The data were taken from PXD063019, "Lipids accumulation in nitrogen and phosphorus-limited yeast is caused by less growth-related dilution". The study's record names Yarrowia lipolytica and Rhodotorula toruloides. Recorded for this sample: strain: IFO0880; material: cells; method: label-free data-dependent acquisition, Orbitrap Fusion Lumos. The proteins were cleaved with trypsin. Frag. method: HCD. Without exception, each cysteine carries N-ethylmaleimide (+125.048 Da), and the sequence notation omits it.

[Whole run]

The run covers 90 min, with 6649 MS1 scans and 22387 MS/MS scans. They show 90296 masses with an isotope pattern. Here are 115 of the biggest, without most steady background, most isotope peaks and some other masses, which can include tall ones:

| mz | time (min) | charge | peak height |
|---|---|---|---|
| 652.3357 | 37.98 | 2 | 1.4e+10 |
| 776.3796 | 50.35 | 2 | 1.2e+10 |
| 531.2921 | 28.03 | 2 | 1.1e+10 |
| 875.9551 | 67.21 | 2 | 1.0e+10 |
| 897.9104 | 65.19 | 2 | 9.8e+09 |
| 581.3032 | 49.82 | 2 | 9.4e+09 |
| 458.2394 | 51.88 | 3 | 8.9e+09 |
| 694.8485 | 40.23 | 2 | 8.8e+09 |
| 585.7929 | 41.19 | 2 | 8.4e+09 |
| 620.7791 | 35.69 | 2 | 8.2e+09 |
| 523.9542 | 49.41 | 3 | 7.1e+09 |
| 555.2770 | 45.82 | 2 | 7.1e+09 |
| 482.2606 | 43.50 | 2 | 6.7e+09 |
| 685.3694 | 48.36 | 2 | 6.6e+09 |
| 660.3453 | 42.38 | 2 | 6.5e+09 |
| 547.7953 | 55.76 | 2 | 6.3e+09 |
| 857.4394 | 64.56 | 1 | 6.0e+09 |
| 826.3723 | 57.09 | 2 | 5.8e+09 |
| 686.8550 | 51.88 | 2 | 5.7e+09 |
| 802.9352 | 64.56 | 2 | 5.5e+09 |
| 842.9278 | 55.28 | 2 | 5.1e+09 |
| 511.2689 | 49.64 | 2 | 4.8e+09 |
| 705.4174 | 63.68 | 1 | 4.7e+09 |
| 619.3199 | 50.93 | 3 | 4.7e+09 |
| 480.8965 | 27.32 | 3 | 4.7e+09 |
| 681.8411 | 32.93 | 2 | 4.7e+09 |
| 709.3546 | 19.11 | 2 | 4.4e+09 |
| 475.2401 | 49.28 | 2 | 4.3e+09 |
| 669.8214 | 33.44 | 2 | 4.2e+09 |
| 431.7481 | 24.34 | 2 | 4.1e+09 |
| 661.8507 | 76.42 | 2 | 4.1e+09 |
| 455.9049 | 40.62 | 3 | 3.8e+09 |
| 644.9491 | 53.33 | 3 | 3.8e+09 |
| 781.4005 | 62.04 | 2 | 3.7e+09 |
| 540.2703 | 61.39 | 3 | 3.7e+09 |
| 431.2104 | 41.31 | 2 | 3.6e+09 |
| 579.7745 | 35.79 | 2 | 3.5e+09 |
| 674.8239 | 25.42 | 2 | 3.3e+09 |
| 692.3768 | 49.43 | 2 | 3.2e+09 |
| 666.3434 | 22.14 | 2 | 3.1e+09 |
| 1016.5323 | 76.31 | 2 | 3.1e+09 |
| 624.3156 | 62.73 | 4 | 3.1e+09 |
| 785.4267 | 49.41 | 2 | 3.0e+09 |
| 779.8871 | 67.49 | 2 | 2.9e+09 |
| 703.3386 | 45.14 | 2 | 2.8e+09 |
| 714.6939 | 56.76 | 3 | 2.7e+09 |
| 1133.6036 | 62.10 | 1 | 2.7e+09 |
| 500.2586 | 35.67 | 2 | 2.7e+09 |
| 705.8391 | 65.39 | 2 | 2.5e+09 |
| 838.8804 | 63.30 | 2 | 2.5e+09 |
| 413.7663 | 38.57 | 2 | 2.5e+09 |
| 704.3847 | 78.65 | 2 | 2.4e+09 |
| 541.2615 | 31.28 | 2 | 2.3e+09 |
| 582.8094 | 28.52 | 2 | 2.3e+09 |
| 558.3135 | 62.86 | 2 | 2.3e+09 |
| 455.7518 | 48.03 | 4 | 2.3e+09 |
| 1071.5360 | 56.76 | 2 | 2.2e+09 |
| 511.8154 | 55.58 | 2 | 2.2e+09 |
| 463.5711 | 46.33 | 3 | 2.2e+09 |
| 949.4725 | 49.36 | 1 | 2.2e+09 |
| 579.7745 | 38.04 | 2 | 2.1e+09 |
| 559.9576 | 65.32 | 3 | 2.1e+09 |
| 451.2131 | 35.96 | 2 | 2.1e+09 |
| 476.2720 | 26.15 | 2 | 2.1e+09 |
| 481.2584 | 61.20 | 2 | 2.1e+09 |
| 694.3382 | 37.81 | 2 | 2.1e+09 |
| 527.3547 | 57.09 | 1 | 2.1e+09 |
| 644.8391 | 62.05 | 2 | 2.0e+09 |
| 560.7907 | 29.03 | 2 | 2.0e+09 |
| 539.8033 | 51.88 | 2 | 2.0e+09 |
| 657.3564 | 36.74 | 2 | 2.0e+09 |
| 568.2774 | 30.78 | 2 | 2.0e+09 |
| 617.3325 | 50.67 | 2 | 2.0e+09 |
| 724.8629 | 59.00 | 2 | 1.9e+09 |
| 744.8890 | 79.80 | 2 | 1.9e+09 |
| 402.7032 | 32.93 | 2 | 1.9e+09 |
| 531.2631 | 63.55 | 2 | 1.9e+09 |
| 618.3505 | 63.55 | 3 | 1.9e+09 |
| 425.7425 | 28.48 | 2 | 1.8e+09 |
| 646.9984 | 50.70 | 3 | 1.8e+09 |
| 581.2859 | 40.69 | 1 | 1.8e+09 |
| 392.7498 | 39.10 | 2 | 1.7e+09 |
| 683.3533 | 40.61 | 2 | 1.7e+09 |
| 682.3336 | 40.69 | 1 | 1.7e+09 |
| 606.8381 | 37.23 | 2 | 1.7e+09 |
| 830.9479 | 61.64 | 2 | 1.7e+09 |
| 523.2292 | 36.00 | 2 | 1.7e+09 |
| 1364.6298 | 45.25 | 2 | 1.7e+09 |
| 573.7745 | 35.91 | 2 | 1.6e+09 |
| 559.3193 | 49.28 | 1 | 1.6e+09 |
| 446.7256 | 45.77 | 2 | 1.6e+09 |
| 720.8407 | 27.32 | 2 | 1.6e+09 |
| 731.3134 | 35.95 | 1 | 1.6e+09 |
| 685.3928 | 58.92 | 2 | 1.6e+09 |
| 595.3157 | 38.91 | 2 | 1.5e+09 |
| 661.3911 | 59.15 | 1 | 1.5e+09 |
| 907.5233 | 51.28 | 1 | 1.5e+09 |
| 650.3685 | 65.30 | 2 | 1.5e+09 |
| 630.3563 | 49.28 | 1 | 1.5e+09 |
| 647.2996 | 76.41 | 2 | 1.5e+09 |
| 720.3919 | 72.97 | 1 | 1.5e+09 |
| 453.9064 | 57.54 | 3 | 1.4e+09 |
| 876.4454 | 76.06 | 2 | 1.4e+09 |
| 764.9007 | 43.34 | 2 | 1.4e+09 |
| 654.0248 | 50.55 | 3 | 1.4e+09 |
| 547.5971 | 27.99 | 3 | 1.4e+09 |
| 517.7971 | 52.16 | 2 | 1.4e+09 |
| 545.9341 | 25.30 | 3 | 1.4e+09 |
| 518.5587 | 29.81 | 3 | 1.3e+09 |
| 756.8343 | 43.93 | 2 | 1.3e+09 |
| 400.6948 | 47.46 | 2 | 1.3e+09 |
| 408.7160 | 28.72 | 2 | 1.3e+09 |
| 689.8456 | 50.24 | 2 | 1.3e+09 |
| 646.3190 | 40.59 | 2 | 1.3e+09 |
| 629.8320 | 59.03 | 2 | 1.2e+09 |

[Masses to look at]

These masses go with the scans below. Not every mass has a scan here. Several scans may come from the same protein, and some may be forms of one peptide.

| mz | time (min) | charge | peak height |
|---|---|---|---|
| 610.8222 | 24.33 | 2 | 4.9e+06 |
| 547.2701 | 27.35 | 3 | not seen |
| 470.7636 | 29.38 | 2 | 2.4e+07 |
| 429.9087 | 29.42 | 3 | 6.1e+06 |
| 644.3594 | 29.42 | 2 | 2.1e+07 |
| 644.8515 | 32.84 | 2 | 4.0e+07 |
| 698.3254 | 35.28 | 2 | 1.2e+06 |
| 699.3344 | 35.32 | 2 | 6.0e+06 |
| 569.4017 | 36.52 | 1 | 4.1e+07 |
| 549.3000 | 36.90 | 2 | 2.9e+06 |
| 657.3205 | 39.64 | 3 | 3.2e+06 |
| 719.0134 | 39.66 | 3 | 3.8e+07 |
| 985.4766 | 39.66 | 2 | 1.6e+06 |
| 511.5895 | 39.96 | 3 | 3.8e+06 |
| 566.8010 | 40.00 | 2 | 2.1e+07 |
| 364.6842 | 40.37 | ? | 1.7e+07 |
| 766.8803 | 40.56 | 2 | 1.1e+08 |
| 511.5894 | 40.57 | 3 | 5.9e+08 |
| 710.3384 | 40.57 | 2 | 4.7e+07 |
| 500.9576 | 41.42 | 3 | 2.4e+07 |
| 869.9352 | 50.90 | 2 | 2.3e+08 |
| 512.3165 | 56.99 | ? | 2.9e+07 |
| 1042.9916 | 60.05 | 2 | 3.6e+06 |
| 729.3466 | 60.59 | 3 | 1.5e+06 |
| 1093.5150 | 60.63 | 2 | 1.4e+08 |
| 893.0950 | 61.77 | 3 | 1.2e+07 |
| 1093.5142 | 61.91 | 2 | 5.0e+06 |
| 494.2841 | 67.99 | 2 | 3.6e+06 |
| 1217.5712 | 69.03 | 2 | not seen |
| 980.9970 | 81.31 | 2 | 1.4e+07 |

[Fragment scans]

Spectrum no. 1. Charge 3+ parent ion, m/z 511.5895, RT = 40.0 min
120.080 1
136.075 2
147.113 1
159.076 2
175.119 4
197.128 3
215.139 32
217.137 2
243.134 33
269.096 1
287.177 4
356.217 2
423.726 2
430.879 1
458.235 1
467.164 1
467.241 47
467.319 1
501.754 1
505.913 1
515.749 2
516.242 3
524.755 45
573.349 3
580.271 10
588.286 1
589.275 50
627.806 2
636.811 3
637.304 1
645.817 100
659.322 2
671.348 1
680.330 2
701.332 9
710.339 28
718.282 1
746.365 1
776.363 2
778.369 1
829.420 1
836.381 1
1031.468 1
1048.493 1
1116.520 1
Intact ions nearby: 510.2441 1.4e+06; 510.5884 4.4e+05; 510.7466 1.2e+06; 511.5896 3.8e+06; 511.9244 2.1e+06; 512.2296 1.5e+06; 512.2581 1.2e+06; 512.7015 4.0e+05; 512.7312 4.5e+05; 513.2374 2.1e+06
Top candidate: LEIEDSSADELRR
Reliability: confident, 99%
Alternatives: none
From: non-chaperonin molecular chaperone ATPase (FGENESH: predicted gene_9.267, A0A0K3CKS4)
Assigned peaks: 159.076 internal-SA | 175.119 y1 | 215.139 a2 | 243.134 b2 | 287.177 y4^2 | 356.217 b3 | 423.726 y7^2 | 430.879 y11^3 | 458.235 y8-H2O^2 | 467.241 y8^2 | 505.913 parent-NH3^3 | 515.749 y9-H2O^2 | 516.242 y9-NH3^2 | 524.755 y9^2 | 573.349 y4 | 580.271 y10-H2O^2 | 589.275 y10^2 | 636.811 y11-H2O^2 | 637.304 y11-NH3^2 | 645.817 y11^2 | 671.348 y5-NH3 | 701.332 y12-H2O^2 | 710.339 y12^2 | 829.420 y7-NH3 | 1031.468 y9-NH3 | 1048.493 y9

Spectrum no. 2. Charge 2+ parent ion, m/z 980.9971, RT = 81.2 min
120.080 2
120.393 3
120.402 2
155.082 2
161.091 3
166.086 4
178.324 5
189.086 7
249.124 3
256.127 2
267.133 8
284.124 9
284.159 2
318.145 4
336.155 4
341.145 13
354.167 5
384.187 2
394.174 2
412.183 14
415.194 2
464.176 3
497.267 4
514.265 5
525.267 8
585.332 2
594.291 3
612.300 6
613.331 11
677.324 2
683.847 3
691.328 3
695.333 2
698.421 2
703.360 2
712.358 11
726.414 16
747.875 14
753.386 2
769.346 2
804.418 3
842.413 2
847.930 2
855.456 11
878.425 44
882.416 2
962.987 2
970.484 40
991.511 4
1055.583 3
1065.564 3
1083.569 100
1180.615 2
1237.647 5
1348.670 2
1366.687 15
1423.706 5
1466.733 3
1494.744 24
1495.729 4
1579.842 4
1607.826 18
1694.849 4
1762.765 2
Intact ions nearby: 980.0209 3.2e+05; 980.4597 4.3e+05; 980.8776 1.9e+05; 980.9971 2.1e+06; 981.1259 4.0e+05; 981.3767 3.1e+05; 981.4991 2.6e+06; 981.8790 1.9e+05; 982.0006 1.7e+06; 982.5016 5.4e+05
Top candidate: REEVVIEDLPGEGAISTF
Reliability: confident, 99%
Alternatives: none
From: BY PROTMAP: gi|472588504|gb|EMS25976.1| CCR4-NOT transcriptional complex subunit CAF120 [Rhodosporidium toruloides NP11] gi|647396296|emb|CDR38336.1| RHTO0S03e08394g1_1 [Rhodosporidium toruloides] (FGENESH: predicted gene_1.521, A0A0K3C835)
Assigned peaks: 120.080 immonium F | 155.082 internal-PG | 161.091 internal-ST-CO | 166.086 y1 | 189.086 internal-ST | 249.124 y2-H2O | 267.133 y2 | 284.124 internal-PGE | 336.155 y3-H2O | 341.145 internal-PGEG | 354.167 y3 | 412.183 internal-PGEGA | 415.194 b3 | 514.265 b4 | 525.267 internal-PGEGAI | 585.332 a5 | 613.331 b5 | 683.847 b12^2 | 698.421 a6 | 712.358 b13^2 | 726.414 b6 | 747.875 b14^2 | 804.418 b15^2 | 847.930 b16^2 | 855.456 b7 | 878.425 y9 | 970.484 b8 | 991.511 y10 | 1065.564 b9-H2O | 1083.569 b9 | 1180.615 b10 | 1237.647 b11 | 1348.670 y13 | 1366.687 b12 | 1423.706 b13 | 1494.744 b14 | 1579.842 a15 | 1607.826 b15 | 1694.849 b16

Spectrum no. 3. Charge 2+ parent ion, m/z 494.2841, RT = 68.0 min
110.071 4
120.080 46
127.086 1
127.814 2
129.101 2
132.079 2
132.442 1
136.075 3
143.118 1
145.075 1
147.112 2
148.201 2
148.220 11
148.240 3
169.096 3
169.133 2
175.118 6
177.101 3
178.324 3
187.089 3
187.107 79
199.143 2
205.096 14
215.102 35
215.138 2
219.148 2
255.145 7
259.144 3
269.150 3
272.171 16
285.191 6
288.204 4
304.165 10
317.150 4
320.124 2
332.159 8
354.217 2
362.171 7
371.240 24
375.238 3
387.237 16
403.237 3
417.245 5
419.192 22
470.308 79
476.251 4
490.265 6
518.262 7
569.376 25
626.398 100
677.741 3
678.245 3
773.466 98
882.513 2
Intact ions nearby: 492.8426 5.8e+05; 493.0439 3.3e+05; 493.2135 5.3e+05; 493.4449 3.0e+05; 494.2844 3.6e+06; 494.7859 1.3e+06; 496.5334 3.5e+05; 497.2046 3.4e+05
Top candidate: DVFGVVVPR
Reliability: confident, 99%
Alternatives: none
From: non-chaperonin molecular chaperone ATPase (FGENESH: predicted gene_9.267, A0A0K3CKS4)
Assigned peaks: 120.080 immonium F | 175.118 y1 | 177.101 internal-FG-CO | 187.107 a2 | 199.143 internal-VV | 205.096 internal-FG | 215.102 b2 | 255.145 y2-NH3 | 272.171 y2 | 285.191 y5^2 | 304.165 internal-VFG | 354.217 y3-NH3 | 362.171 b3 | 371.240 y3 | 387.237 y7^2 | 419.192 b4 | 470.308 y4 | 490.265 a5 | 518.262 b5 | 569.376 y5 | 626.398 y6 | 773.466 y7

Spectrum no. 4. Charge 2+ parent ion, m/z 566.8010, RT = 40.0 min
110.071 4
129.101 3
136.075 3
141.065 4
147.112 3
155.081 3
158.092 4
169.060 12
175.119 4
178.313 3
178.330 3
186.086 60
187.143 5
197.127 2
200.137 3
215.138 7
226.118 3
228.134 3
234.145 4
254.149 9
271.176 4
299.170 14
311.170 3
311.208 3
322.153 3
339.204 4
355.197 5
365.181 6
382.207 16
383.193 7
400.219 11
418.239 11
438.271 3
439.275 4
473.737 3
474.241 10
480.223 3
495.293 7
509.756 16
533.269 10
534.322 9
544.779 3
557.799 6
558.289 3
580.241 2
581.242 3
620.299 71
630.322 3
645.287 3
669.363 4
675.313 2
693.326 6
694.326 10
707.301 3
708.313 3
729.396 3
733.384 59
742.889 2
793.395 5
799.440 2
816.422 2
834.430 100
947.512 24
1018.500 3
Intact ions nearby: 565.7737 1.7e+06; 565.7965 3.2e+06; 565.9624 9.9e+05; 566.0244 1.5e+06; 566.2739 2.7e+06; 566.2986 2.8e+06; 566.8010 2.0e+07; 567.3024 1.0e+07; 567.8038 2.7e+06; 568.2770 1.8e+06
Top candidate: ANITISN(deam)SVGR
Reliability: confident, 99%
Alternatives: none
From: non-chaperonin molecular chaperone ATPase (FGENESH: predicted gene_9.267, A0A0K3CKS4)
Assigned peaks: 158.092 a2 | 169.060 b2-NH3 | 175.119 y1 | 186.086 b2 | 187.143 internal-IT-CO | 197.127 internal-IT-H2O | 200.137 internal-NI-CO | 215.138 internal-IT | 228.134 internal-NI | 271.176 a3 | 299.170 b3 | 382.207 b4-H2O | 383.193 b4-NH3 | 400.219 b4 | 418.239 y4 | 495.293 b5-H2O | 533.269 y5 | 557.799 parent-H2O^2 | 558.289 parent-NH3^2 | 620.299 y6 | 733.384 y7 | 816.422 y8-H2O | 834.430 y8 | 947.512 y9

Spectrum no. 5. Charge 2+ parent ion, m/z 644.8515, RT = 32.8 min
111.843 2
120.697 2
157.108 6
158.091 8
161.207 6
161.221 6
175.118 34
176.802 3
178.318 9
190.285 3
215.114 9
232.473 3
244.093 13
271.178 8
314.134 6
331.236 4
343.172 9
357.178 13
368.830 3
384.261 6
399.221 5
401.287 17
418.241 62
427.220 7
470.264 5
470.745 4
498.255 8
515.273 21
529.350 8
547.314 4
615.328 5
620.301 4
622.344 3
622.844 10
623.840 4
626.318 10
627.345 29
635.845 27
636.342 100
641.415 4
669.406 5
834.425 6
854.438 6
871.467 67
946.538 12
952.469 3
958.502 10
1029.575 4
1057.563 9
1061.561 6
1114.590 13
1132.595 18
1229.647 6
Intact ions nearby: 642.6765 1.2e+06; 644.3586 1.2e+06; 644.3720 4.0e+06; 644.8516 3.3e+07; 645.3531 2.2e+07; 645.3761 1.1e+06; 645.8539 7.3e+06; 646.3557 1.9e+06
Relative to scan 4, the neutral mass is about 156.10 Da heavier. Recurring here: scan 4's y1, y4, y6 and y8.
Top candidate: RANITISN(deam)SVGR
Reliability: confident, 99%
Alternatives: none
From: non-chaperonin molecular chaperone ATPase (FGENESH: predicted gene_9.267, A0A0K3CKS4)
Assigned peaks: 157.108 y1-H2O | 158.091 y1-NH3 | 175.118 y1 | 215.114 y2-NH3 | 418.241 y4 | 470.745 b9-H2O^2 | 620.301 y6 | 635.845 parent-H2O^2 | 636.342 parent-NH3^2 | 641.415 a6 | 669.406 b6 | 834.425 y8 | 854.438 b8-NH3 | 871.467 b8 | 958.502 b9 | 1029.575 a10 | 1057.563 b10 | 1061.561 y10 | 1114.590 b11 | 1132.595 y11

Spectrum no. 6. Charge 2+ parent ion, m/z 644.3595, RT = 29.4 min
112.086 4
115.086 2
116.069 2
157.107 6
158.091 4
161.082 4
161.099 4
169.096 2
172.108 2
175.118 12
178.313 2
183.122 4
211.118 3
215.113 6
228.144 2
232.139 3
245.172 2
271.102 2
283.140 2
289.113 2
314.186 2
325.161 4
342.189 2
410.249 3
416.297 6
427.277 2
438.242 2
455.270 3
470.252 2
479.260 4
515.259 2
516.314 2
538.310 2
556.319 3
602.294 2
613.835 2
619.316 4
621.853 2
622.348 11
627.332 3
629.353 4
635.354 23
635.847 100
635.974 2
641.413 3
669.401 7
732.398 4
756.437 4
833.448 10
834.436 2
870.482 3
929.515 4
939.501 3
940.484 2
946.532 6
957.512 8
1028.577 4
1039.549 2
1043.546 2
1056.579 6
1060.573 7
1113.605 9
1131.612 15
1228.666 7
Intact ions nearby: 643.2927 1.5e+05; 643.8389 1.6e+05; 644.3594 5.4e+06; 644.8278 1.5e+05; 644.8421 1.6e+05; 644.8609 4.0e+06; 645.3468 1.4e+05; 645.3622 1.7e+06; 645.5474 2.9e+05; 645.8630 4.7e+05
Relative to scan 5, this peptide measures about 0.98 Da lighter. Recurring here: that scan's b6 and y1. Shifted by that mass: scan 5's b8 to 870.482, b9 to 957.512, b10 to 1056.579, b11 to 1113.605, y6 to 619.316.
Top candidate: RANITISNSVGR
Reliability: confident, 99%
Alternatives: none
From: non-chaperonin molecular chaperone ATPase (FGENESH: predicted gene_9.267, A0A0K3CKS4)
Assigned peaks: 112.086 immonium R-NH3 | 157.107 y1-H2O | 158.091 y1-NH3 | 175.118 y1 | 211.118 b2-NH3 | 215.113 y2-NH3 | 228.144 b2 | 232.139 y2 | 271.102 internal-SNS-H2O | 289.113 internal-SNS | 314.186 y3-NH3 | 325.161 b3-NH3 | 342.189 b3 | 427.277 a4 | 438.242 b4-NH3 | 455.270 b4 | 470.252 b9-H2O^2 | 479.260 b9^2 | 515.259 y5-NH3 | 538.310 b5-H2O | 556.319 b5 | 602.294 y6-NH3 | 619.316 y6 | 635.354 parent-H2O^2 | 635.847 parent-NH3^2 | 641.413 a6 | 669.401 b6 | 732.398 y7 | 756.437 b7 | 833.448 y8 | 870.482 b8 | 929.515 a9 | 939.501 b9-H2O | 940.484 b9-NH3 | 946.532 y9 | 957.512 b9 | 1039.549 b10-NH3 | 1043.546 y10-NH3 | 1056.579 b10 | 1060.573 y10 | 1113.605 b11 | 1131.612 y11

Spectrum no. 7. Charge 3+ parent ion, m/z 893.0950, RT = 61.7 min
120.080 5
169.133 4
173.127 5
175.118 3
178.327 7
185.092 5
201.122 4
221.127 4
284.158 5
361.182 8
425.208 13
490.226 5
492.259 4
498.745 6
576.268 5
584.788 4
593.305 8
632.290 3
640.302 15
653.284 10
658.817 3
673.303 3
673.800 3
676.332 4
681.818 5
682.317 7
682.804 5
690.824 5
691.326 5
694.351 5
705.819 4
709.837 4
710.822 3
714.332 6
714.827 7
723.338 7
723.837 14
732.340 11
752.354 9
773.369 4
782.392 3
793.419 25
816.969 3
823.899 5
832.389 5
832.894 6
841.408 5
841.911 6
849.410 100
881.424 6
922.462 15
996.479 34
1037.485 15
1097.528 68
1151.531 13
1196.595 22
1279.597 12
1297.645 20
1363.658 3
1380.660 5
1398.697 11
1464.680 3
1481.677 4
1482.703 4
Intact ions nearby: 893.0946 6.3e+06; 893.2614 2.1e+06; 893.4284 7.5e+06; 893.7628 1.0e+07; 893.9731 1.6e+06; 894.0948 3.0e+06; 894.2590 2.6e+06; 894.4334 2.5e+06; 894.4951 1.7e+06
Top candidate: SRTFTTVEDNQTTVTFPVYEGER
Reliability: confident, 99%
Alternatives: none
From: non-chaperonin molecular chaperone ATPase (FGENESH: predicted gene_9.267, A0A0K3CKS4)
Assigned peaks: 120.080 immonium F | 173.127 internal-TV-CO | 175.118 y1 | 201.122 internal-TV | 361.182 y3 | 425.208 y7^2 | 490.226 y4 | 492.259 b4 | 498.745 y8^2 | 576.268 b10^2 | 593.305 b5 | 640.302 b11^2 | 653.284 y5 | 676.332 b6-H2O | 681.818 b12-H2O^2 | 682.317 b12-NH3^2 | 690.824 b12^2 | 691.326 y12-NH3^2 | 694.351 b6 | 732.340 b13-H2O^2 | 752.354 y6 | 793.419 b7 | 832.389 y7-NH3 | 832.894 b15-NH3^2 | 841.408 b15^2 | 841.911 b15^2 M+1 | 849.410 y7 | 922.462 b8 | 996.479 y8 | 1037.485 b9 | 1097.528 y9 | 1151.531 b10 | 1196.595 y10 | 1279.597 b11 | 1297.645 y11 | 1380.660 b12 | 1398.697 y12 | 1464.680 b13-NH3 | 1481.677 b13

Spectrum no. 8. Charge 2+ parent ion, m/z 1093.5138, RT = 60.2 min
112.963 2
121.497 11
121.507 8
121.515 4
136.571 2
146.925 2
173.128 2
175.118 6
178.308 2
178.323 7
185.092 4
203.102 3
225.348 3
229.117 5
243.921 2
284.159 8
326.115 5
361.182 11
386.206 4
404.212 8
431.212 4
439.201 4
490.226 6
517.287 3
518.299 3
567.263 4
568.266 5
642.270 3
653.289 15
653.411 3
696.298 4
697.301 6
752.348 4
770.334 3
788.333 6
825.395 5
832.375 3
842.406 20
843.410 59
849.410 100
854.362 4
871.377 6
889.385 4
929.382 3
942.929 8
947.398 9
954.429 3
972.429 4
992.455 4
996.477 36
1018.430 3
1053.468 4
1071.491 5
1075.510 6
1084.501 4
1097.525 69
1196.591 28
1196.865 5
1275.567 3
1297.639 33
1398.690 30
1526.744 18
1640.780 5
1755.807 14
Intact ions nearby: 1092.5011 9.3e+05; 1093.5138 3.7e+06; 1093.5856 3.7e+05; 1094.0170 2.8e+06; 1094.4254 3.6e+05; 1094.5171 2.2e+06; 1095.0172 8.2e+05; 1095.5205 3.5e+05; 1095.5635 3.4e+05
Relative to scan 7, this peptide measures about 491.25 Da lighter. Shared peaks include scan 7's y5, y6, y7, y8, y9, y10, y11 and y12. Shifted by that mass: scan 7's b6 to 203.102 (b2 here), b8 to 431.212 (b4 here), b11 to 788.333 (b7 here).
Top candidate: TTVEDNQTTVTFPVYEGER
Reliability: confident, 99%
Alternatives: none
From: non-chaperonin molecular chaperone ATPase (FGENESH: predicted gene_9.267, A0A0K3CKS4)
Assigned peaks: 175.118 y1 | 185.092 b2-H2O | 203.102 b2 | 229.117 internal-VE | 284.159 b3-H2O | 361.182 y3 | 431.212 b4 | 490.226 y4 | 642.270 b6-H2O | 653.289 y5 | 752.348 y6 | 770.334 b7-H2O | 788.333 b7 | 832.375 y7-NH3 | 849.410 y7 | 871.377 b8-H2O | 889.385 b8 | 942.929 y16^2 | 972.429 b9-H2O | 992.455 y17^2 | 996.477 y8 | 1071.491 b10-H2O | 1084.501 parent-H2O^2 | 1097.525 y9 | 1196.591 y10 | 1297.639 y11 | 1398.690 y12 | 1526.744 y13 | 1640.780 y14 | 1755.807 y15

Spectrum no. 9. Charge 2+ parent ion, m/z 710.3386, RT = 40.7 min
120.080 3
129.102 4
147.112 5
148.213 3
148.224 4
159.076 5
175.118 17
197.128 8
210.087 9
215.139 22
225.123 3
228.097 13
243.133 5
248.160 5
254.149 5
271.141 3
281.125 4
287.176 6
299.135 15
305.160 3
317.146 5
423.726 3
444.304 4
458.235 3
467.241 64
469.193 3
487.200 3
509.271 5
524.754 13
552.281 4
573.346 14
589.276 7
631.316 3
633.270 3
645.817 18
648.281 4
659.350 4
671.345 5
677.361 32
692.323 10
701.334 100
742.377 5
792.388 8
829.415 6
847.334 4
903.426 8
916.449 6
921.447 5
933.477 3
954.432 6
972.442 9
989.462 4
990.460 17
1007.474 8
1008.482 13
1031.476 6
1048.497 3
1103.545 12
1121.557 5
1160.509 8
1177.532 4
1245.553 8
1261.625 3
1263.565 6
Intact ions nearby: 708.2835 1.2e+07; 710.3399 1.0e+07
Compared with scan 1, this peptide measures about 113.08 Da lighter. Shared peaks include scan 1's y1, y4, y7^2, y8^2, y9, y9^2, y10^2 and y11^2. Moved by the same mass: scan 1's b3 to 243.133 (b2 here).
Top candidate: EIEDSSADELRR
Reliability: confident, 99%
Alternatives: none
From: non-chaperonin molecular chaperone ATPase (FGENESH: predicted gene_9.267, A0A0K3CKS4)
Assigned peaks: 159.076 internal-SA | 175.118 y1 | 215.139 a2 | 225.123 b2-H2O | 243.133 b2 | 423.726 y7^2 | 444.304 y3 | 458.235 y8-H2O^2 | 467.241 y8^2 | 469.193 b4-H2O | 487.200 b4 | 524.754 y9^2 | 573.346 y4 | 589.276 y10^2 | 645.817 y11^2 | 671.345 y5-NH3 | 701.334 parent-H2O^2 | 742.377 y6-NH3 | 829.415 y7-NH3 | 847.334 b8 | 916.449 y8-NH3 | 933.477 y8 | 1031.476 y9-NH3 | 1048.497 y9 | 1160.509 y10-NH3 | 1177.532 y10 | 1245.553 b11

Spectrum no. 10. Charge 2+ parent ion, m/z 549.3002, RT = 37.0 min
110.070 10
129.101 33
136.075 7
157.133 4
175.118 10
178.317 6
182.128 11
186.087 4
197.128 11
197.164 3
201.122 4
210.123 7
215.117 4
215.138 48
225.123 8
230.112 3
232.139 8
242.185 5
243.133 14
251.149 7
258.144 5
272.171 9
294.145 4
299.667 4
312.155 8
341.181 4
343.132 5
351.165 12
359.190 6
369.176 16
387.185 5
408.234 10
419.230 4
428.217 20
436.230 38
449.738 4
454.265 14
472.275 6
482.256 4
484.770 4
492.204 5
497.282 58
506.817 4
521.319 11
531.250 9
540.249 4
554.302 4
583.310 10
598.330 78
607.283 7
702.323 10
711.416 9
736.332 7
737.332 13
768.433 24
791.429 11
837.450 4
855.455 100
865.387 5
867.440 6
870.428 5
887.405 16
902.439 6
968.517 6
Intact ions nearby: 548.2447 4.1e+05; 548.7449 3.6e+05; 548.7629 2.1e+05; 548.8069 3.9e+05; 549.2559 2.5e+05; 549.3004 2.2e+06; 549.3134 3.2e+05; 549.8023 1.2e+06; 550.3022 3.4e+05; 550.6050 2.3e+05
Top candidate: ELSGITPQPR
Reliability: confident, 99%
Alternatives: none
From: non-chaperonin molecular chaperone ATPase (FGENESH: predicted gene_9.267, A0A0K3CKS4)
Assigned peaks: 175.118 y1 | 201.122 internal-LS | 215.138 a2 | 225.123 b2-H2O | 243.133 b2 | 258.144 internal-LSG | 272.171 y2 | 299.667 y5^2 | 312.155 b3-H2O | 359.190 a4 | 369.176 b4-H2O | 387.185 b4 | 419.230 y8-H2O^2 | 482.256 b5-H2O | 497.282 y4 | 583.310 b6-H2O | 598.330 y5 | 711.416 y6 | 768.433 y7 | 837.450 y8-H2O | 855.455 y8

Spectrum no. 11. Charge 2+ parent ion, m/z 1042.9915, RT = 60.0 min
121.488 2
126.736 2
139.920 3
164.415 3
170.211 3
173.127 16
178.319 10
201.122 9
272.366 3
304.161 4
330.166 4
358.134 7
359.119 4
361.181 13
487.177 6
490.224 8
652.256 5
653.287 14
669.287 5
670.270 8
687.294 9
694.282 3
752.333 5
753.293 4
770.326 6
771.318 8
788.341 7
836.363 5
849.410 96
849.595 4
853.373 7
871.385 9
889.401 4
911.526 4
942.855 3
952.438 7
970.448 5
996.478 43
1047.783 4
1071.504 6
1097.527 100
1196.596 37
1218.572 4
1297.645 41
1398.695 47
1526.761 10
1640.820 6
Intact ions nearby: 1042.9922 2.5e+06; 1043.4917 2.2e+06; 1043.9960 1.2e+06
Relative to scan 8, the neutral mass is about 101.04 Da lighter. Recurring here: scan 8's y5, y7, y8, y9, y10, y11, y12 and y13. Shifted by that mass: scan 8's b4 to 330.166 (b3 here), b7 to 687.294 (b6 here), b8 to 788.341 (b7 here).
Top candidate: TVEDNQTTVTFPVYEGER
Reliability: confident, 99%
Alternatives: none
From: non-chaperonin molecular chaperone ATPase (FGENESH: predicted gene_9.267, A0A0K3CKS4)
Assigned peaks: 173.127 a2 | 201.122 b2 | 304.161 y2 | 330.166 b3 | 358.134 internal-DNQ | 359.119 internal-EDN | 361.181 y3 | 487.177 internal-EDNQ | 490.224 y4 | 653.287 y5 | 669.287 b6-H2O | 670.270 b6-NH3 | 687.294 b6 | 770.326 b7-H2O | 771.318 b7-NH3 | 788.341 b7 | 849.410 y7 | 871.385 b8-H2O | 889.401 b8 | 970.448 b9-H2O | 996.478 y8 | 1071.504 b10-H2O | 1097.527 y9 | 1196.596 y10 | 1218.572 b11-H2O | 1297.645 y11 | 1398.695 y12 | 1526.761 y13

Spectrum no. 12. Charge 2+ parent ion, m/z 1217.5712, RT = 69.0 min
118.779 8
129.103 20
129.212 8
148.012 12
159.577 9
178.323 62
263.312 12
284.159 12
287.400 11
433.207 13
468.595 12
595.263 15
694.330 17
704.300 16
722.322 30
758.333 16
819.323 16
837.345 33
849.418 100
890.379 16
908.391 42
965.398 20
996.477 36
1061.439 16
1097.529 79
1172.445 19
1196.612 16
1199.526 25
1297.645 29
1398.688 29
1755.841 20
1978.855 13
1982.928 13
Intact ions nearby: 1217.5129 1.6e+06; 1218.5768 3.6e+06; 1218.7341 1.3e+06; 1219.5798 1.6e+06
Compared with scan 7, the neutral mass is about 243.14 Da lighter. The peaks in common include scan 7's y7, y8, y9, y10, y11 and y12. Shifted by that mass: that scan's b10 to 908.391 (b8 here).
Top candidate: TFTTVEDNQTTVTFPVYEGER
Reliability: fairly confident, 90%
Alternatives: none
From: non-chaperonin molecular chaperone ATPase (FGENESH: predicted gene_9.267, A0A0K3CKS4)
Assigned peaks: 433.207 b4-H2O | 849.418 y7 | 890.379 b8-H2O | 908.391 b8 | 996.477 y8 | 1097.529 y9 | 1196.612 y10 | 1297.645 y11 | 1398.688 y12 | 1755.841 y15

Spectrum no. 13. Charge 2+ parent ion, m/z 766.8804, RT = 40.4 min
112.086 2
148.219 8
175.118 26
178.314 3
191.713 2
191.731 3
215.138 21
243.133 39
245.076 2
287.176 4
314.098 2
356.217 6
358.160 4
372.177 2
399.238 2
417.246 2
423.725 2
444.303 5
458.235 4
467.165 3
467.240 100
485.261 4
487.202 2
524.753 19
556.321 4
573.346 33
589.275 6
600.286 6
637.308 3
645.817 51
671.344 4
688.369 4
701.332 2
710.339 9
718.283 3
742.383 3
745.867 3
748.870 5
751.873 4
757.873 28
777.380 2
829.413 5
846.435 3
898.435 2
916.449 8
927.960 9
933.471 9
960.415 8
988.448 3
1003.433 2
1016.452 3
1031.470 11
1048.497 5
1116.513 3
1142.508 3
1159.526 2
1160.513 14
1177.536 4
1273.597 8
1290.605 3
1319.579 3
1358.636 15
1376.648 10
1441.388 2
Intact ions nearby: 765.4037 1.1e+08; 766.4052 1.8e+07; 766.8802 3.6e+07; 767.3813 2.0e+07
The same neutral mass as scan 1, at another charge and at about the same time. Shared peaks include scan 1's y4, y7^2, y8^2, y9, y9^2, y10^2, y11^2 and y12^2.
Top candidate: LEIEDSSADELRR
Reliability: confident, 99%
Alternatives: none
From: non-chaperonin molecular chaperone ATPase (FGENESH: predicted gene_9.267, A0A0K3CKS4)
Assigned peaks: 112.086 immonium R-NH3 | 175.118 y1 | 215.138 a2 | 243.133 b2 | 245.076 internal-ED | 356.217 b3 | 358.160 internal-IED | 372.177 internal-EIE | 423.725 y7^2 | 444.303 y3 | 458.235 y8-H2O^2 | 467.240 y8^2 | 485.261 b4 | 487.202 internal-EIED | 524.753 y9^2 | 556.321 y4-NH3 | 573.346 y4 | 589.275 y10^2 | 600.286 b5 | 637.308 y11-NH3^2 | 645.817 y11^2 | 671.344 y5-NH3 | 688.369 y5 | 701.332 y12-H2O^2 | 710.339 y12^2 | 742.383 y6-NH3 | 757.873 parent-H2O^2 | 829.413 y7-NH3 | 846.435 y7 | 916.449 y8-NH3 | 933.471 y8 | 960.415 b9 | 1031.470 y9-NH3 | 1048.497 y9 | 1159.526 y10-H2O | 1160.513 y10-NH3 | 1177.536 y10 | 1273.597 y11-NH3 | 1358.636 b12

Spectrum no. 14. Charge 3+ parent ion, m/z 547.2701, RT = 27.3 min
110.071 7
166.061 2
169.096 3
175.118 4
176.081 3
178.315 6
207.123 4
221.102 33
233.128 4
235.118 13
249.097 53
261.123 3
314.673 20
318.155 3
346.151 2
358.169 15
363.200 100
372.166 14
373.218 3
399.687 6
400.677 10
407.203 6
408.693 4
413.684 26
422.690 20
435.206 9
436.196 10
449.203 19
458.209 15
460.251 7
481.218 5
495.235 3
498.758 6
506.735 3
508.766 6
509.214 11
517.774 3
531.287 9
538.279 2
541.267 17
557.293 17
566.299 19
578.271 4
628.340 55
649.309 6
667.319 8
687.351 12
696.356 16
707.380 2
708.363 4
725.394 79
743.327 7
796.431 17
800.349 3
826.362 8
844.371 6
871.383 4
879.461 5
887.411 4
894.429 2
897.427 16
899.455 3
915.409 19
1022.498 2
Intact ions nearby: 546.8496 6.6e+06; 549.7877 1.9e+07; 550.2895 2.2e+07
Top candidate: (pyro)-QHPYPHTAPPASPTR
Reliability: confident, 99%
Alternatives: none
From: BY PROTMAP: gi|472588504|gb|EMS25976.1| CCR4-NOT transcriptional complex subunit CAF120 [Rhodosporidium toruloides NP11] gi|647396296|emb|CDR38336.1| RHTO0S03e08394g1_1 [Rhodosporidium toruloides] (FGENESH: predicted gene_1.521, A0A0K3C835)
Assigned peaks: 110.071 immonium H | 169.096 internal-AP | 175.118 y1 | 207.123 internal-HP-CO | 221.102 a2 | 233.128 internal-PY-CO | 235.118 internal-HP | 249.097 b2 | 261.123 internal-PY | 314.673 y6^2 | 318.155 a3 | 346.151 b3 | 363.200 y7^2 | 372.166 b6^2 | 373.218 y3 | 407.203 internal-PHTA | 413.684 b7-H2O^2 | 422.690 b7^2 | 449.203 b8-H2O^2 | 458.209 b8^2 | 460.251 y4 | 481.218 a4 | 495.235 internal-HPYP | 506.735 b9^2 | 508.766 y10-H2O^2 | 509.214 b4 | 517.774 y10^2 | 531.287 y5 | 541.267 parent-H2O^3 | 557.293 y11-H2O^2 | 566.299 y11^2 | 628.340 y6 | 667.319 internal-PYPHTA | 687.351 y13-H2O^2 | 696.356 y13^2 | 707.380 y7-H2O | 708.363 y7-NH3 | 725.394 y7 | 743.327 b6 | 796.431 y8 | 826.362 b7-H2O | 844.371 b7 | 879.461 y9-H2O | 887.411 a8 | 915.409 b8

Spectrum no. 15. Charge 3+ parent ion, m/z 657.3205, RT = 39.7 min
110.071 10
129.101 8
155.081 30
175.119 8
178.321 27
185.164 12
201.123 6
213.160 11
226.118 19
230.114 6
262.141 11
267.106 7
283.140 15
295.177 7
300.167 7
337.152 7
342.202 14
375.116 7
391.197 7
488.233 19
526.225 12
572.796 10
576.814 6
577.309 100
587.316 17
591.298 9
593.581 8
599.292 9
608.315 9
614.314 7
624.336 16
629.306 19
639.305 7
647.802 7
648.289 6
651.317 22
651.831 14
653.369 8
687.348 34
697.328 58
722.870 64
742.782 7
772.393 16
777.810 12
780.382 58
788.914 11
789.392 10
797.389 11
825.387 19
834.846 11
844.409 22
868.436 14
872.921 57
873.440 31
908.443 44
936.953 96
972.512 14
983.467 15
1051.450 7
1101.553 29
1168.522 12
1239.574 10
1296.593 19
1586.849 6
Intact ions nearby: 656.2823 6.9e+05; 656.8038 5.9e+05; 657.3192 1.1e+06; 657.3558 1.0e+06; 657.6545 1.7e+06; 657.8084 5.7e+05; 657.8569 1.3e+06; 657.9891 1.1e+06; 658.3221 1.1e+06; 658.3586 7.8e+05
Top candidate: PGAGQDAASAAGARPDPFASR
Reliability: confident, 99%
Alternatives: none
From: BY PROTMAP: gi|342319718|gb|EGU11665.1| DnaJ domain containing protein [Rhodotorula glutinis ATCC 204091] (FGENESH: predicted gene_6.372, A0A0K3CCW0)
Assigned peaks: 155.081 b2 | 175.119 y1 | 226.118 b3 | 230.114 internal-AAS | 283.140 b4 | 526.225 b6 | 572.796 y11^2 | 577.309 y5 | 608.315 y12^2 | 651.317 parent-H2O^3 | 651.831 y13^2 | 687.348 y14^2 | 697.328 b16^2 | 722.870 y15^2 | 780.382 y16^2 | 789.392 y7 | 844.409 y17^2 | 872.921 y18^2 | 908.443 y19^2 | 936.953 y20^2

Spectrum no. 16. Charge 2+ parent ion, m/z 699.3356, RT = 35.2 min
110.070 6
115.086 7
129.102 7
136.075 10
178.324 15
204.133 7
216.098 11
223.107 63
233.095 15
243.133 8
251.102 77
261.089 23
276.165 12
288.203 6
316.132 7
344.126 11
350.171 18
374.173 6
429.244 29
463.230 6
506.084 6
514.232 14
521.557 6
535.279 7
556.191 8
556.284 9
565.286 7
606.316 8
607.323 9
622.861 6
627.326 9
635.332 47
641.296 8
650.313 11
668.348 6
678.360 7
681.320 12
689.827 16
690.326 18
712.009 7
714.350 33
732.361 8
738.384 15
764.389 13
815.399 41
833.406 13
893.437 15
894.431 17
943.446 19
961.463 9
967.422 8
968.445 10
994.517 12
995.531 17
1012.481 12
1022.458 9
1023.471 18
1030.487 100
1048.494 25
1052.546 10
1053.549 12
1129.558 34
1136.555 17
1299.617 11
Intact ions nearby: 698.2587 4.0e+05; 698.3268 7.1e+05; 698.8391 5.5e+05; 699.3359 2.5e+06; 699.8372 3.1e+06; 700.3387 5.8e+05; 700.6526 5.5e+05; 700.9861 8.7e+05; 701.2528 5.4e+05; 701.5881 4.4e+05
Top candidate: MELEESAAASTTR via the M+2 peak
Reliability: leaning, 80%
Alternatives: none
From: RRM domain-containing protein (AAT19DRAFT_16180, A0A2T0A5Y7), if the peptide is right
Assigned peaks: 233.095 a2 | 261.089 b2 | 276.165 y2 | 374.173 b3 | 535.279 y5 | 606.316 y6 | 607.323 y6 M+1 | 764.389 y8 | 893.437 y9 | 1022.458 y10

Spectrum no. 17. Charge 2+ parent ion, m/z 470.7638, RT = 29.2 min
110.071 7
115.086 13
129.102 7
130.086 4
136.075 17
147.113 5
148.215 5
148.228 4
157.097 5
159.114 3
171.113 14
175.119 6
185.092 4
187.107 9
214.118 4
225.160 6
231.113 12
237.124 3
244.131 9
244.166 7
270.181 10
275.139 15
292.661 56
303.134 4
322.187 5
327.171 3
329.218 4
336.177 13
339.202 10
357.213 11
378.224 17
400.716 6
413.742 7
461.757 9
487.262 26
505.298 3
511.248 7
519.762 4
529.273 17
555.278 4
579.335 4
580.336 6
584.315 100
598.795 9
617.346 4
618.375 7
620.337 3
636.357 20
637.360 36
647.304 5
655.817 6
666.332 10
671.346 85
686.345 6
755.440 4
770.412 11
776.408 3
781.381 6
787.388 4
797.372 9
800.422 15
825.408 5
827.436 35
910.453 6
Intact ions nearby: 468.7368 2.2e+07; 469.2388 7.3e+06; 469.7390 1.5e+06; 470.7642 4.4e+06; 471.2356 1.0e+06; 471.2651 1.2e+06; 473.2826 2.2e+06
Top candidate: LGVSPPSQR
Reliability: confident, 99%
Alternatives: none
From: BY PROTMAP: gi|472588504|gb|EMS25976.1| CCR4-NOT transcriptional complex subunit CAF120 [Rhodosporidium toruloides NP11] gi|647396296|emb|CDR38336.1| RHTO0S03e08394g1_1 [Rhodosporidium toruloides] (FGENESH: predicted gene_1.521, A0A0K3C835)
Assigned peaks: 129.102 internal-GV-CO | 157.097 internal-GV | 159.114 internal-VS-CO | 171.113 b2 | 175.119 y1 | 185.092 internal-SP | 187.107 internal-VS | 244.131 internal-GVS | 270.181 b3 | 292.661 y5^2 | 327.171 y6-H2O^2 | 329.218 a4 | 336.177 y6^2 | 339.202 b4-H2O | 357.213 b4 | 461.757 parent-H2O^2 | 487.262 y4 | 584.315 y5 | 620.337 b7-H2O | 671.346 y6 | 770.412 y7 | 827.436 y8
Another precursor seems to contribute: VNSAQLMHPQER [z=3] - 214.118 b2 | 529.273 y4 | 666.332 y5 | 797.372 y6 | 910.453 y7

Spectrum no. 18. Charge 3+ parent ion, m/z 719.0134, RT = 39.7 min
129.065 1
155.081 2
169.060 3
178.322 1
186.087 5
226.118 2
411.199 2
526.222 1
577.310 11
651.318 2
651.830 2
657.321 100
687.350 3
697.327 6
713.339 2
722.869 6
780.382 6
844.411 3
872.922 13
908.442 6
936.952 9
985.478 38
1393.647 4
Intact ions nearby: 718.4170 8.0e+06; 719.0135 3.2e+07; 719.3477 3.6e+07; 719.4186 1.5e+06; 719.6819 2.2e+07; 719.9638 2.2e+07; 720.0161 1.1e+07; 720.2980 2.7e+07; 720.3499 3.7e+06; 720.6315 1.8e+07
Compared with scan 15, this peptide measures about 185.08 Da heavier. The two peak together, so the shorter may have broken off the longer in the ion source. The peaks in common include that scan's y13^2, y14^2, y15^2, y16^2, y17^2, y18^2, y19^2 and y20^2. Shifted by that mass: scan 15's b3 to 411.199 (b5 here).
Top candidate: GQPGAGQDAASAAGARPDPFASR
Reliability: fairly confident, 90%
Alternatives: none
From: BY PROTMAP: gi|342319718|gb|EGU11665.1| DnaJ domain containing protein [Rhodotorula glutinis ATCC 204091] (FGENESH: predicted gene_6.372, A0A0K3CCW0)
Assigned peaks: 129.065 internal-GA | 155.081 internal-PG | 169.060 b2-NH3 | 186.087 b2 | 226.118 internal-QP | 411.199 b5 | 577.310 y5 | 651.830 y13^2 | 657.321 y21^3 | 687.350 y14^2 | 713.339 parent-NH3^3 | 722.869 y15^2 | 780.382 y16^2 | 844.411 y17^2 | 872.922 y18^2 | 908.442 y19^2 | 936.952 y20^2 | 985.478 y21^2

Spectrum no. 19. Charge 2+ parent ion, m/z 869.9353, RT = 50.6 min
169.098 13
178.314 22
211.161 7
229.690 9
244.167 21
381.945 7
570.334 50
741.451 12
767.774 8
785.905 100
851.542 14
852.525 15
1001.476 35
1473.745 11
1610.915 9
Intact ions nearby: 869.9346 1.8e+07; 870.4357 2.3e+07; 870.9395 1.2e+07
Top candidate: PAPPAGEVTSFDPGTAPK
Reliability: tentative, 60%
Alternatives: none
From: WD40-repeat-containing domain protein (AAT19DRAFT_11894, A0A2S9ZVW7), if the peptide is right
Assigned peaks: 169.098 b2 | 244.167 y2 | 570.334 y6 | 785.905 y16^2 | 1473.745 y15

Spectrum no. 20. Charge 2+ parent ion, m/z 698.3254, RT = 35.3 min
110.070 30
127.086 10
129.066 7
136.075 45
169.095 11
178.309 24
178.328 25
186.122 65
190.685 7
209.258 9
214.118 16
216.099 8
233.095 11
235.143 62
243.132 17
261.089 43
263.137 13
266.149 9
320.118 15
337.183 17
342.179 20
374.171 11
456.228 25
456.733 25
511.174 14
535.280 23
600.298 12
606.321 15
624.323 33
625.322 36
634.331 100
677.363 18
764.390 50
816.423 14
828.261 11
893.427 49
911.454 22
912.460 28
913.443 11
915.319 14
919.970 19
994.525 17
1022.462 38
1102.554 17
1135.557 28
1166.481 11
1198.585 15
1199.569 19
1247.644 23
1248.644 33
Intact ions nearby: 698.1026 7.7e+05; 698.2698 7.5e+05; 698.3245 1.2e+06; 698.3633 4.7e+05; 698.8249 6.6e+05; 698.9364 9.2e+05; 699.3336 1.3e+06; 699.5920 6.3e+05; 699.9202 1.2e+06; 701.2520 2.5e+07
Top candidate: MELEESAAASTTR
Reliability: confident, 99%
Alternatives: none
From: RRM domain-containing protein (AAT19DRAFT_16180, A0A2T0A5Y7)
Assigned peaks: 214.118 internal-AAA | 233.095 a2 | 261.089 b2 | 374.171 b3 | 535.280 y5 | 606.321 y6 | 677.363 y7 | 764.390 y8 | 893.427 y9 | 1022.462 y10 | 1135.557 y11

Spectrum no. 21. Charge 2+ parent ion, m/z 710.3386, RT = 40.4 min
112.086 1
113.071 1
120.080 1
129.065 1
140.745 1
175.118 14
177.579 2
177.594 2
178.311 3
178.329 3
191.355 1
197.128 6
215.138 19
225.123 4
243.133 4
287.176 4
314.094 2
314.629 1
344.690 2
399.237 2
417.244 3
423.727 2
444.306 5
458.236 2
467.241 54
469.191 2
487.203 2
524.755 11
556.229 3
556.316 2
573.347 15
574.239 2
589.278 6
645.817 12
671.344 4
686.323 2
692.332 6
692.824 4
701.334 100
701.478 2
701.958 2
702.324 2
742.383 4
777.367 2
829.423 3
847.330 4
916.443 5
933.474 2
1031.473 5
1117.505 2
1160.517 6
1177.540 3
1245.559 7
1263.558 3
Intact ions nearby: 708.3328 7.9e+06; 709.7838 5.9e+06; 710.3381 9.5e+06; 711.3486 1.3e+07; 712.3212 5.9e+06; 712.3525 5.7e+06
Same precursor as scan 9 and at about the same time. Recurring here: that scan's y4, y7^2, y8, y8^2, y9^2, y10, y10^2 and y11^2.
Top candidate: EIEDSSADELRR
Reliability: confident, 99%
Alternatives: none
From: non-chaperonin molecular chaperone ATPase (FGENESH: predicted gene_9.267, A0A0K3CKS4)
Assigned peaks: 112.086 immonium R-NH3 | 175.118 y1 | 215.138 a2 | 225.123 b2-H2O | 243.133 b2 | 399.237 internal-ELR | 423.727 y7^2 | 444.306 y3 | 458.236 y8-H2O^2 | 467.241 y8^2 | 469.191 b4-H2O | 487.203 b4 | 524.755 y9^2 | 556.229 b5-H2O | 556.316 y4-NH3 | 573.347 y4 | 574.239 b5 | 589.278 y10^2 | 645.817 y11^2 | 671.344 y5-NH3 | 701.334 parent-H2O^2 | 742.383 y6-NH3 | 829.423 y7-NH3 | 847.330 b8 | 916.443 y8-NH3 | 933.474 y8 | 1031.473 y9-NH3 | 1160.517 y10-NH3 | 1177.540 y10 | 1245.559 b11

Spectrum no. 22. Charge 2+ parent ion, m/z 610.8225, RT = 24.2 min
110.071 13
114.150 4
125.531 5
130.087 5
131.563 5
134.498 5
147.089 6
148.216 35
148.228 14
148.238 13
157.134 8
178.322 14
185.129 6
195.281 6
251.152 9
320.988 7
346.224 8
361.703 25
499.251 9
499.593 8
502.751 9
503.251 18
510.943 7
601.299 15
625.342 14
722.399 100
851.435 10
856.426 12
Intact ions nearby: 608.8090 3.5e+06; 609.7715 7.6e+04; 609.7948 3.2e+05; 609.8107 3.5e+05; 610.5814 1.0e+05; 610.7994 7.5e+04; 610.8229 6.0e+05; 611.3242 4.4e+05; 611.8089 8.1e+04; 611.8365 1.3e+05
Top candidate: ALANEPPPQAGR
Reliability: fairly confident, 85%
Alternatives: none
From: BY PROTMAP: gi|472588504|gb|EMS25976.1| CCR4-NOT transcriptional complex subunit CAF120 [Rhodosporidium toruloides NP11] gi|647396296|emb|CDR38336.1| RHTO0S03e08394g1_1 [Rhodosporidium toruloides] (FGENESH: predicted gene_1.521, A0A0K3C835)
Assigned peaks: 157.134 a2 | 185.129 b2 | 361.703 y7^2 | 499.251 b5 | 625.342 y6 | 722.399 y7 | 851.435 y8

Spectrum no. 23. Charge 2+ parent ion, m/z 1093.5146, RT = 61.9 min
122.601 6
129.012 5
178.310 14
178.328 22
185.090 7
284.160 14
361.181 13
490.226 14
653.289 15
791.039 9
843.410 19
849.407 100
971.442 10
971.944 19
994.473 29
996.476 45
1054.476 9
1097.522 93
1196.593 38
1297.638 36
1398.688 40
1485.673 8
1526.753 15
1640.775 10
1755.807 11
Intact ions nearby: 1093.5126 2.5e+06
The same precursor as scan 8, but 2 min later. Recurring here: that scan's y8, y9, y10, y11, y12, y13, y14 and y15.
Top candidate: TTVEDNQTTVTFPVYEGER
Reliability: confident, 99%
Alternatives: none
From: non-chaperonin molecular chaperone ATPase (FGENESH: predicted gene_9.267, A0A0K3CKS4)
Assigned peaks: 185.090 b2-H2O | 284.160 b3-H2O | 361.181 y3 | 490.226 y4 | 653.289 y5 | 849.407 y7 | 996.476 y8 | 1097.522 y9 | 1196.593 y10 | 1297.638 y11 | 1398.688 y12 | 1526.753 y13 | 1640.775 y14 | 1755.807 y15

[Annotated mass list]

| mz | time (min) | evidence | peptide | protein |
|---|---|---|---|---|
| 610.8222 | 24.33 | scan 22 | ALANEPPPQAGR | BY PROTMAP: gi|472588504|gb|EMS25976.1| CCR4-NOT transcriptional complex subunit CAF120 [Rhodosporidium toruloides NP11] gi|647396296|emb|CDR38336.1| RHTO0S03e08394g1_1 [Rhodosporidium toruloides] (A0A0K3C835) |
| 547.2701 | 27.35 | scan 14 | (pyro)-QHPYPHTAPPASPTR | BY PROTMAP: gi|472588504|gb|EMS25976.1| CCR4-NOT transcriptional complex subunit CAF120 [Rhodosporidium toruloides NP11] gi|647396296|emb|CDR38336.1| RHTO0S03e08394g1_1 [Rhodosporidium toruloides] (A0A0K3C835) |
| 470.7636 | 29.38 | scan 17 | LGVSPPSQR | BY PROTMAP: gi|472588504|gb|EMS25976.1| CCR4-NOT transcriptional complex subunit CAF120 [Rhodosporidium toruloides NP11] gi|647396296|emb|CDR38336.1| RHTO0S03e08394g1_1 [Rhodosporidium toruloides] (A0A0K3C835) |
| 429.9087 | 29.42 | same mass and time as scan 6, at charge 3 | RANITISNSVGR | non-chaperonin molecular chaperone ATPase (A0A0K3CKS4) |
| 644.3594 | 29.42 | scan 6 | RANITISNSVGR | non-chaperonin molecular chaperone ATPase (A0A0K3CKS4) |
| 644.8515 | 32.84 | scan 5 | RANITISN(deam)SVGR | non-chaperonin molecular chaperone ATPase (A0A0K3CKS4) |
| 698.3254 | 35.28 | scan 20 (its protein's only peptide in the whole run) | MELEESAAASTTR | RRM domain-containing protein (A0A2T0A5Y7) (rests on one peptide) |
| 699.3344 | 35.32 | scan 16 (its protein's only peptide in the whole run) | MELEESAAASTTR via the M+2 peak (uncertain) | RRM domain-containing protein (A0A2T0A5Y7), if the peptide is right (rests on one peptide) |
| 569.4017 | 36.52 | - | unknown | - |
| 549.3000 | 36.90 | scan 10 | ELSGITPQPR | non-chaperonin molecular chaperone ATPase (A0A0K3CKS4) |
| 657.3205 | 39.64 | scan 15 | PGAGQDAASAAGARPDPFASR | BY PROTMAP: gi|342319718|gb|EGU11665.1| DnaJ domain containing protein [Rhodotorula glutinis ATCC 204091] (A0A0K3CCW0) |
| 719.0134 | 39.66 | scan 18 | GQPGAGQDAASAAGARPDPFASR | BY PROTMAP: gi|342319718|gb|EGU11665.1| DnaJ domain containing protein [Rhodotorula glutinis ATCC 204091] (A0A0K3CCW0) |
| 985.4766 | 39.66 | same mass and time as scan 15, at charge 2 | PGAGQDAASAAGARPDPFASR | BY PROTMAP: gi|342319718|gb|EGU11665.1| DnaJ domain containing protein [Rhodotorula glutinis ATCC 204091] (A0A0K3CCW0) |
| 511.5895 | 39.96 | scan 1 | LEIEDSSADELRR | non-chaperonin molecular chaperone ATPase (A0A0K3CKS4) |
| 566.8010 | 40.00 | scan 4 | ANITISN(deam)SVGR | non-chaperonin molecular chaperone ATPase (A0A0K3CKS4) |
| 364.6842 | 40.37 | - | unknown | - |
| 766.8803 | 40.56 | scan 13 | LEIEDSSADELRR | non-chaperonin molecular chaperone ATPase (A0A0K3CKS4) |
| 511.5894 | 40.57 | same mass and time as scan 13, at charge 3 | LEIEDSSADELRR | non-chaperonin molecular chaperone ATPase (A0A0K3CKS4) |
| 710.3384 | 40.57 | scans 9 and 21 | EIEDSSADELRR | non-chaperonin molecular chaperone ATPase (A0A0K3CKS4) |
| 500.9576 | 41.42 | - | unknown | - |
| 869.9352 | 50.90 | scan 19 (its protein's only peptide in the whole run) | PAPPAGEVTSFDPGTAPK (uncertain) | WD40-repeat-containing domain protein (A0A2S9ZVW7), if the peptide is right (rests on one peptide) |
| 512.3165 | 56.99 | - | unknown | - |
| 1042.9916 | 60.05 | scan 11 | TVEDNQTTVTFPVYEGER | non-chaperonin molecular chaperone ATPase (A0A0K3CKS4) |
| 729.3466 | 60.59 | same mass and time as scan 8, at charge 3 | TTVEDNQTTVTFPVYEGER | non-chaperonin molecular chaperone ATPase (A0A0K3CKS4) |
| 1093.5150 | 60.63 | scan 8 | TTVEDNQTTVTFPVYEGER | non-chaperonin molecular chaperone ATPase (A0A0K3CKS4) |
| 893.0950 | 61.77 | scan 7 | SRTFTTVEDNQTTVTFPVYEGER | non-chaperonin molecular chaperone ATPase (A0A0K3CKS4) |
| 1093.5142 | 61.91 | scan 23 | TTVEDNQTTVTFPVYEGER | non-chaperonin molecular chaperone ATPase (A0A0K3CKS4) |
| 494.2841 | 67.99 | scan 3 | DVFGVVVPR | non-chaperonin molecular chaperone ATPase (A0A0K3CKS4) |
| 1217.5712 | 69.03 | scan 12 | TFTTVEDNQTTVTFPVYEGER | non-chaperonin molecular chaperone ATPase (A0A0K3CKS4) |
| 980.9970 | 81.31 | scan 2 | REEVVIEDLPGEGAISTF | BY PROTMAP: gi|472588504|gb|EMS25976.1| CCR4-NOT transcriptional complex subunit CAF120 [Rhodosporidium toruloides NP11] gi|647396296|emb|CDR38336.1| RHTO0S03e08394g1_1 [Rhodosporidium toruloides] (A0A0K3C835) |

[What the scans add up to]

- Scans 1, 3, 4, 5, 6, 7, 8, 9, 10, 11, 12, 13, 21 and 23: 10 peptides of non-chaperonin molecular chaperone ATPase (FGENESH: predicted gene_9.267, A0A0K3CKS4). These scans cover residues 428-436, 445-467, 480-489, 518-529 and 600-612 of its 629 residues.
- Scans 2, 14, 17 and 22: 4 peptides of BY PROTMAP: gi|472588504|gb|EMS25976.1| CCR4-NOT transcriptional complex subunit CAF120 [Rhodosporidium toruloides NP11] gi|647396296|emb|CDR38336.1| RHTO0S03e08394g1_1 [Rhodosporidium toruloides] (FGENESH: predicted gene_1.521, A0A0K3C835). These scans cover residues 395-412, 576-587, 818-826 and 1268-1282 of its 1606 residues.
- Scans 15 and 18: 2 peptides of BY PROTMAP: gi|342319718|gb|EGU11665.1| DnaJ domain containing protein [Rhodotorula glutinis ATCC 204091] (FGENESH: predicted gene_6.372, A0A0K3CCW0). These scans cover residues 173-195 of its 291 residues.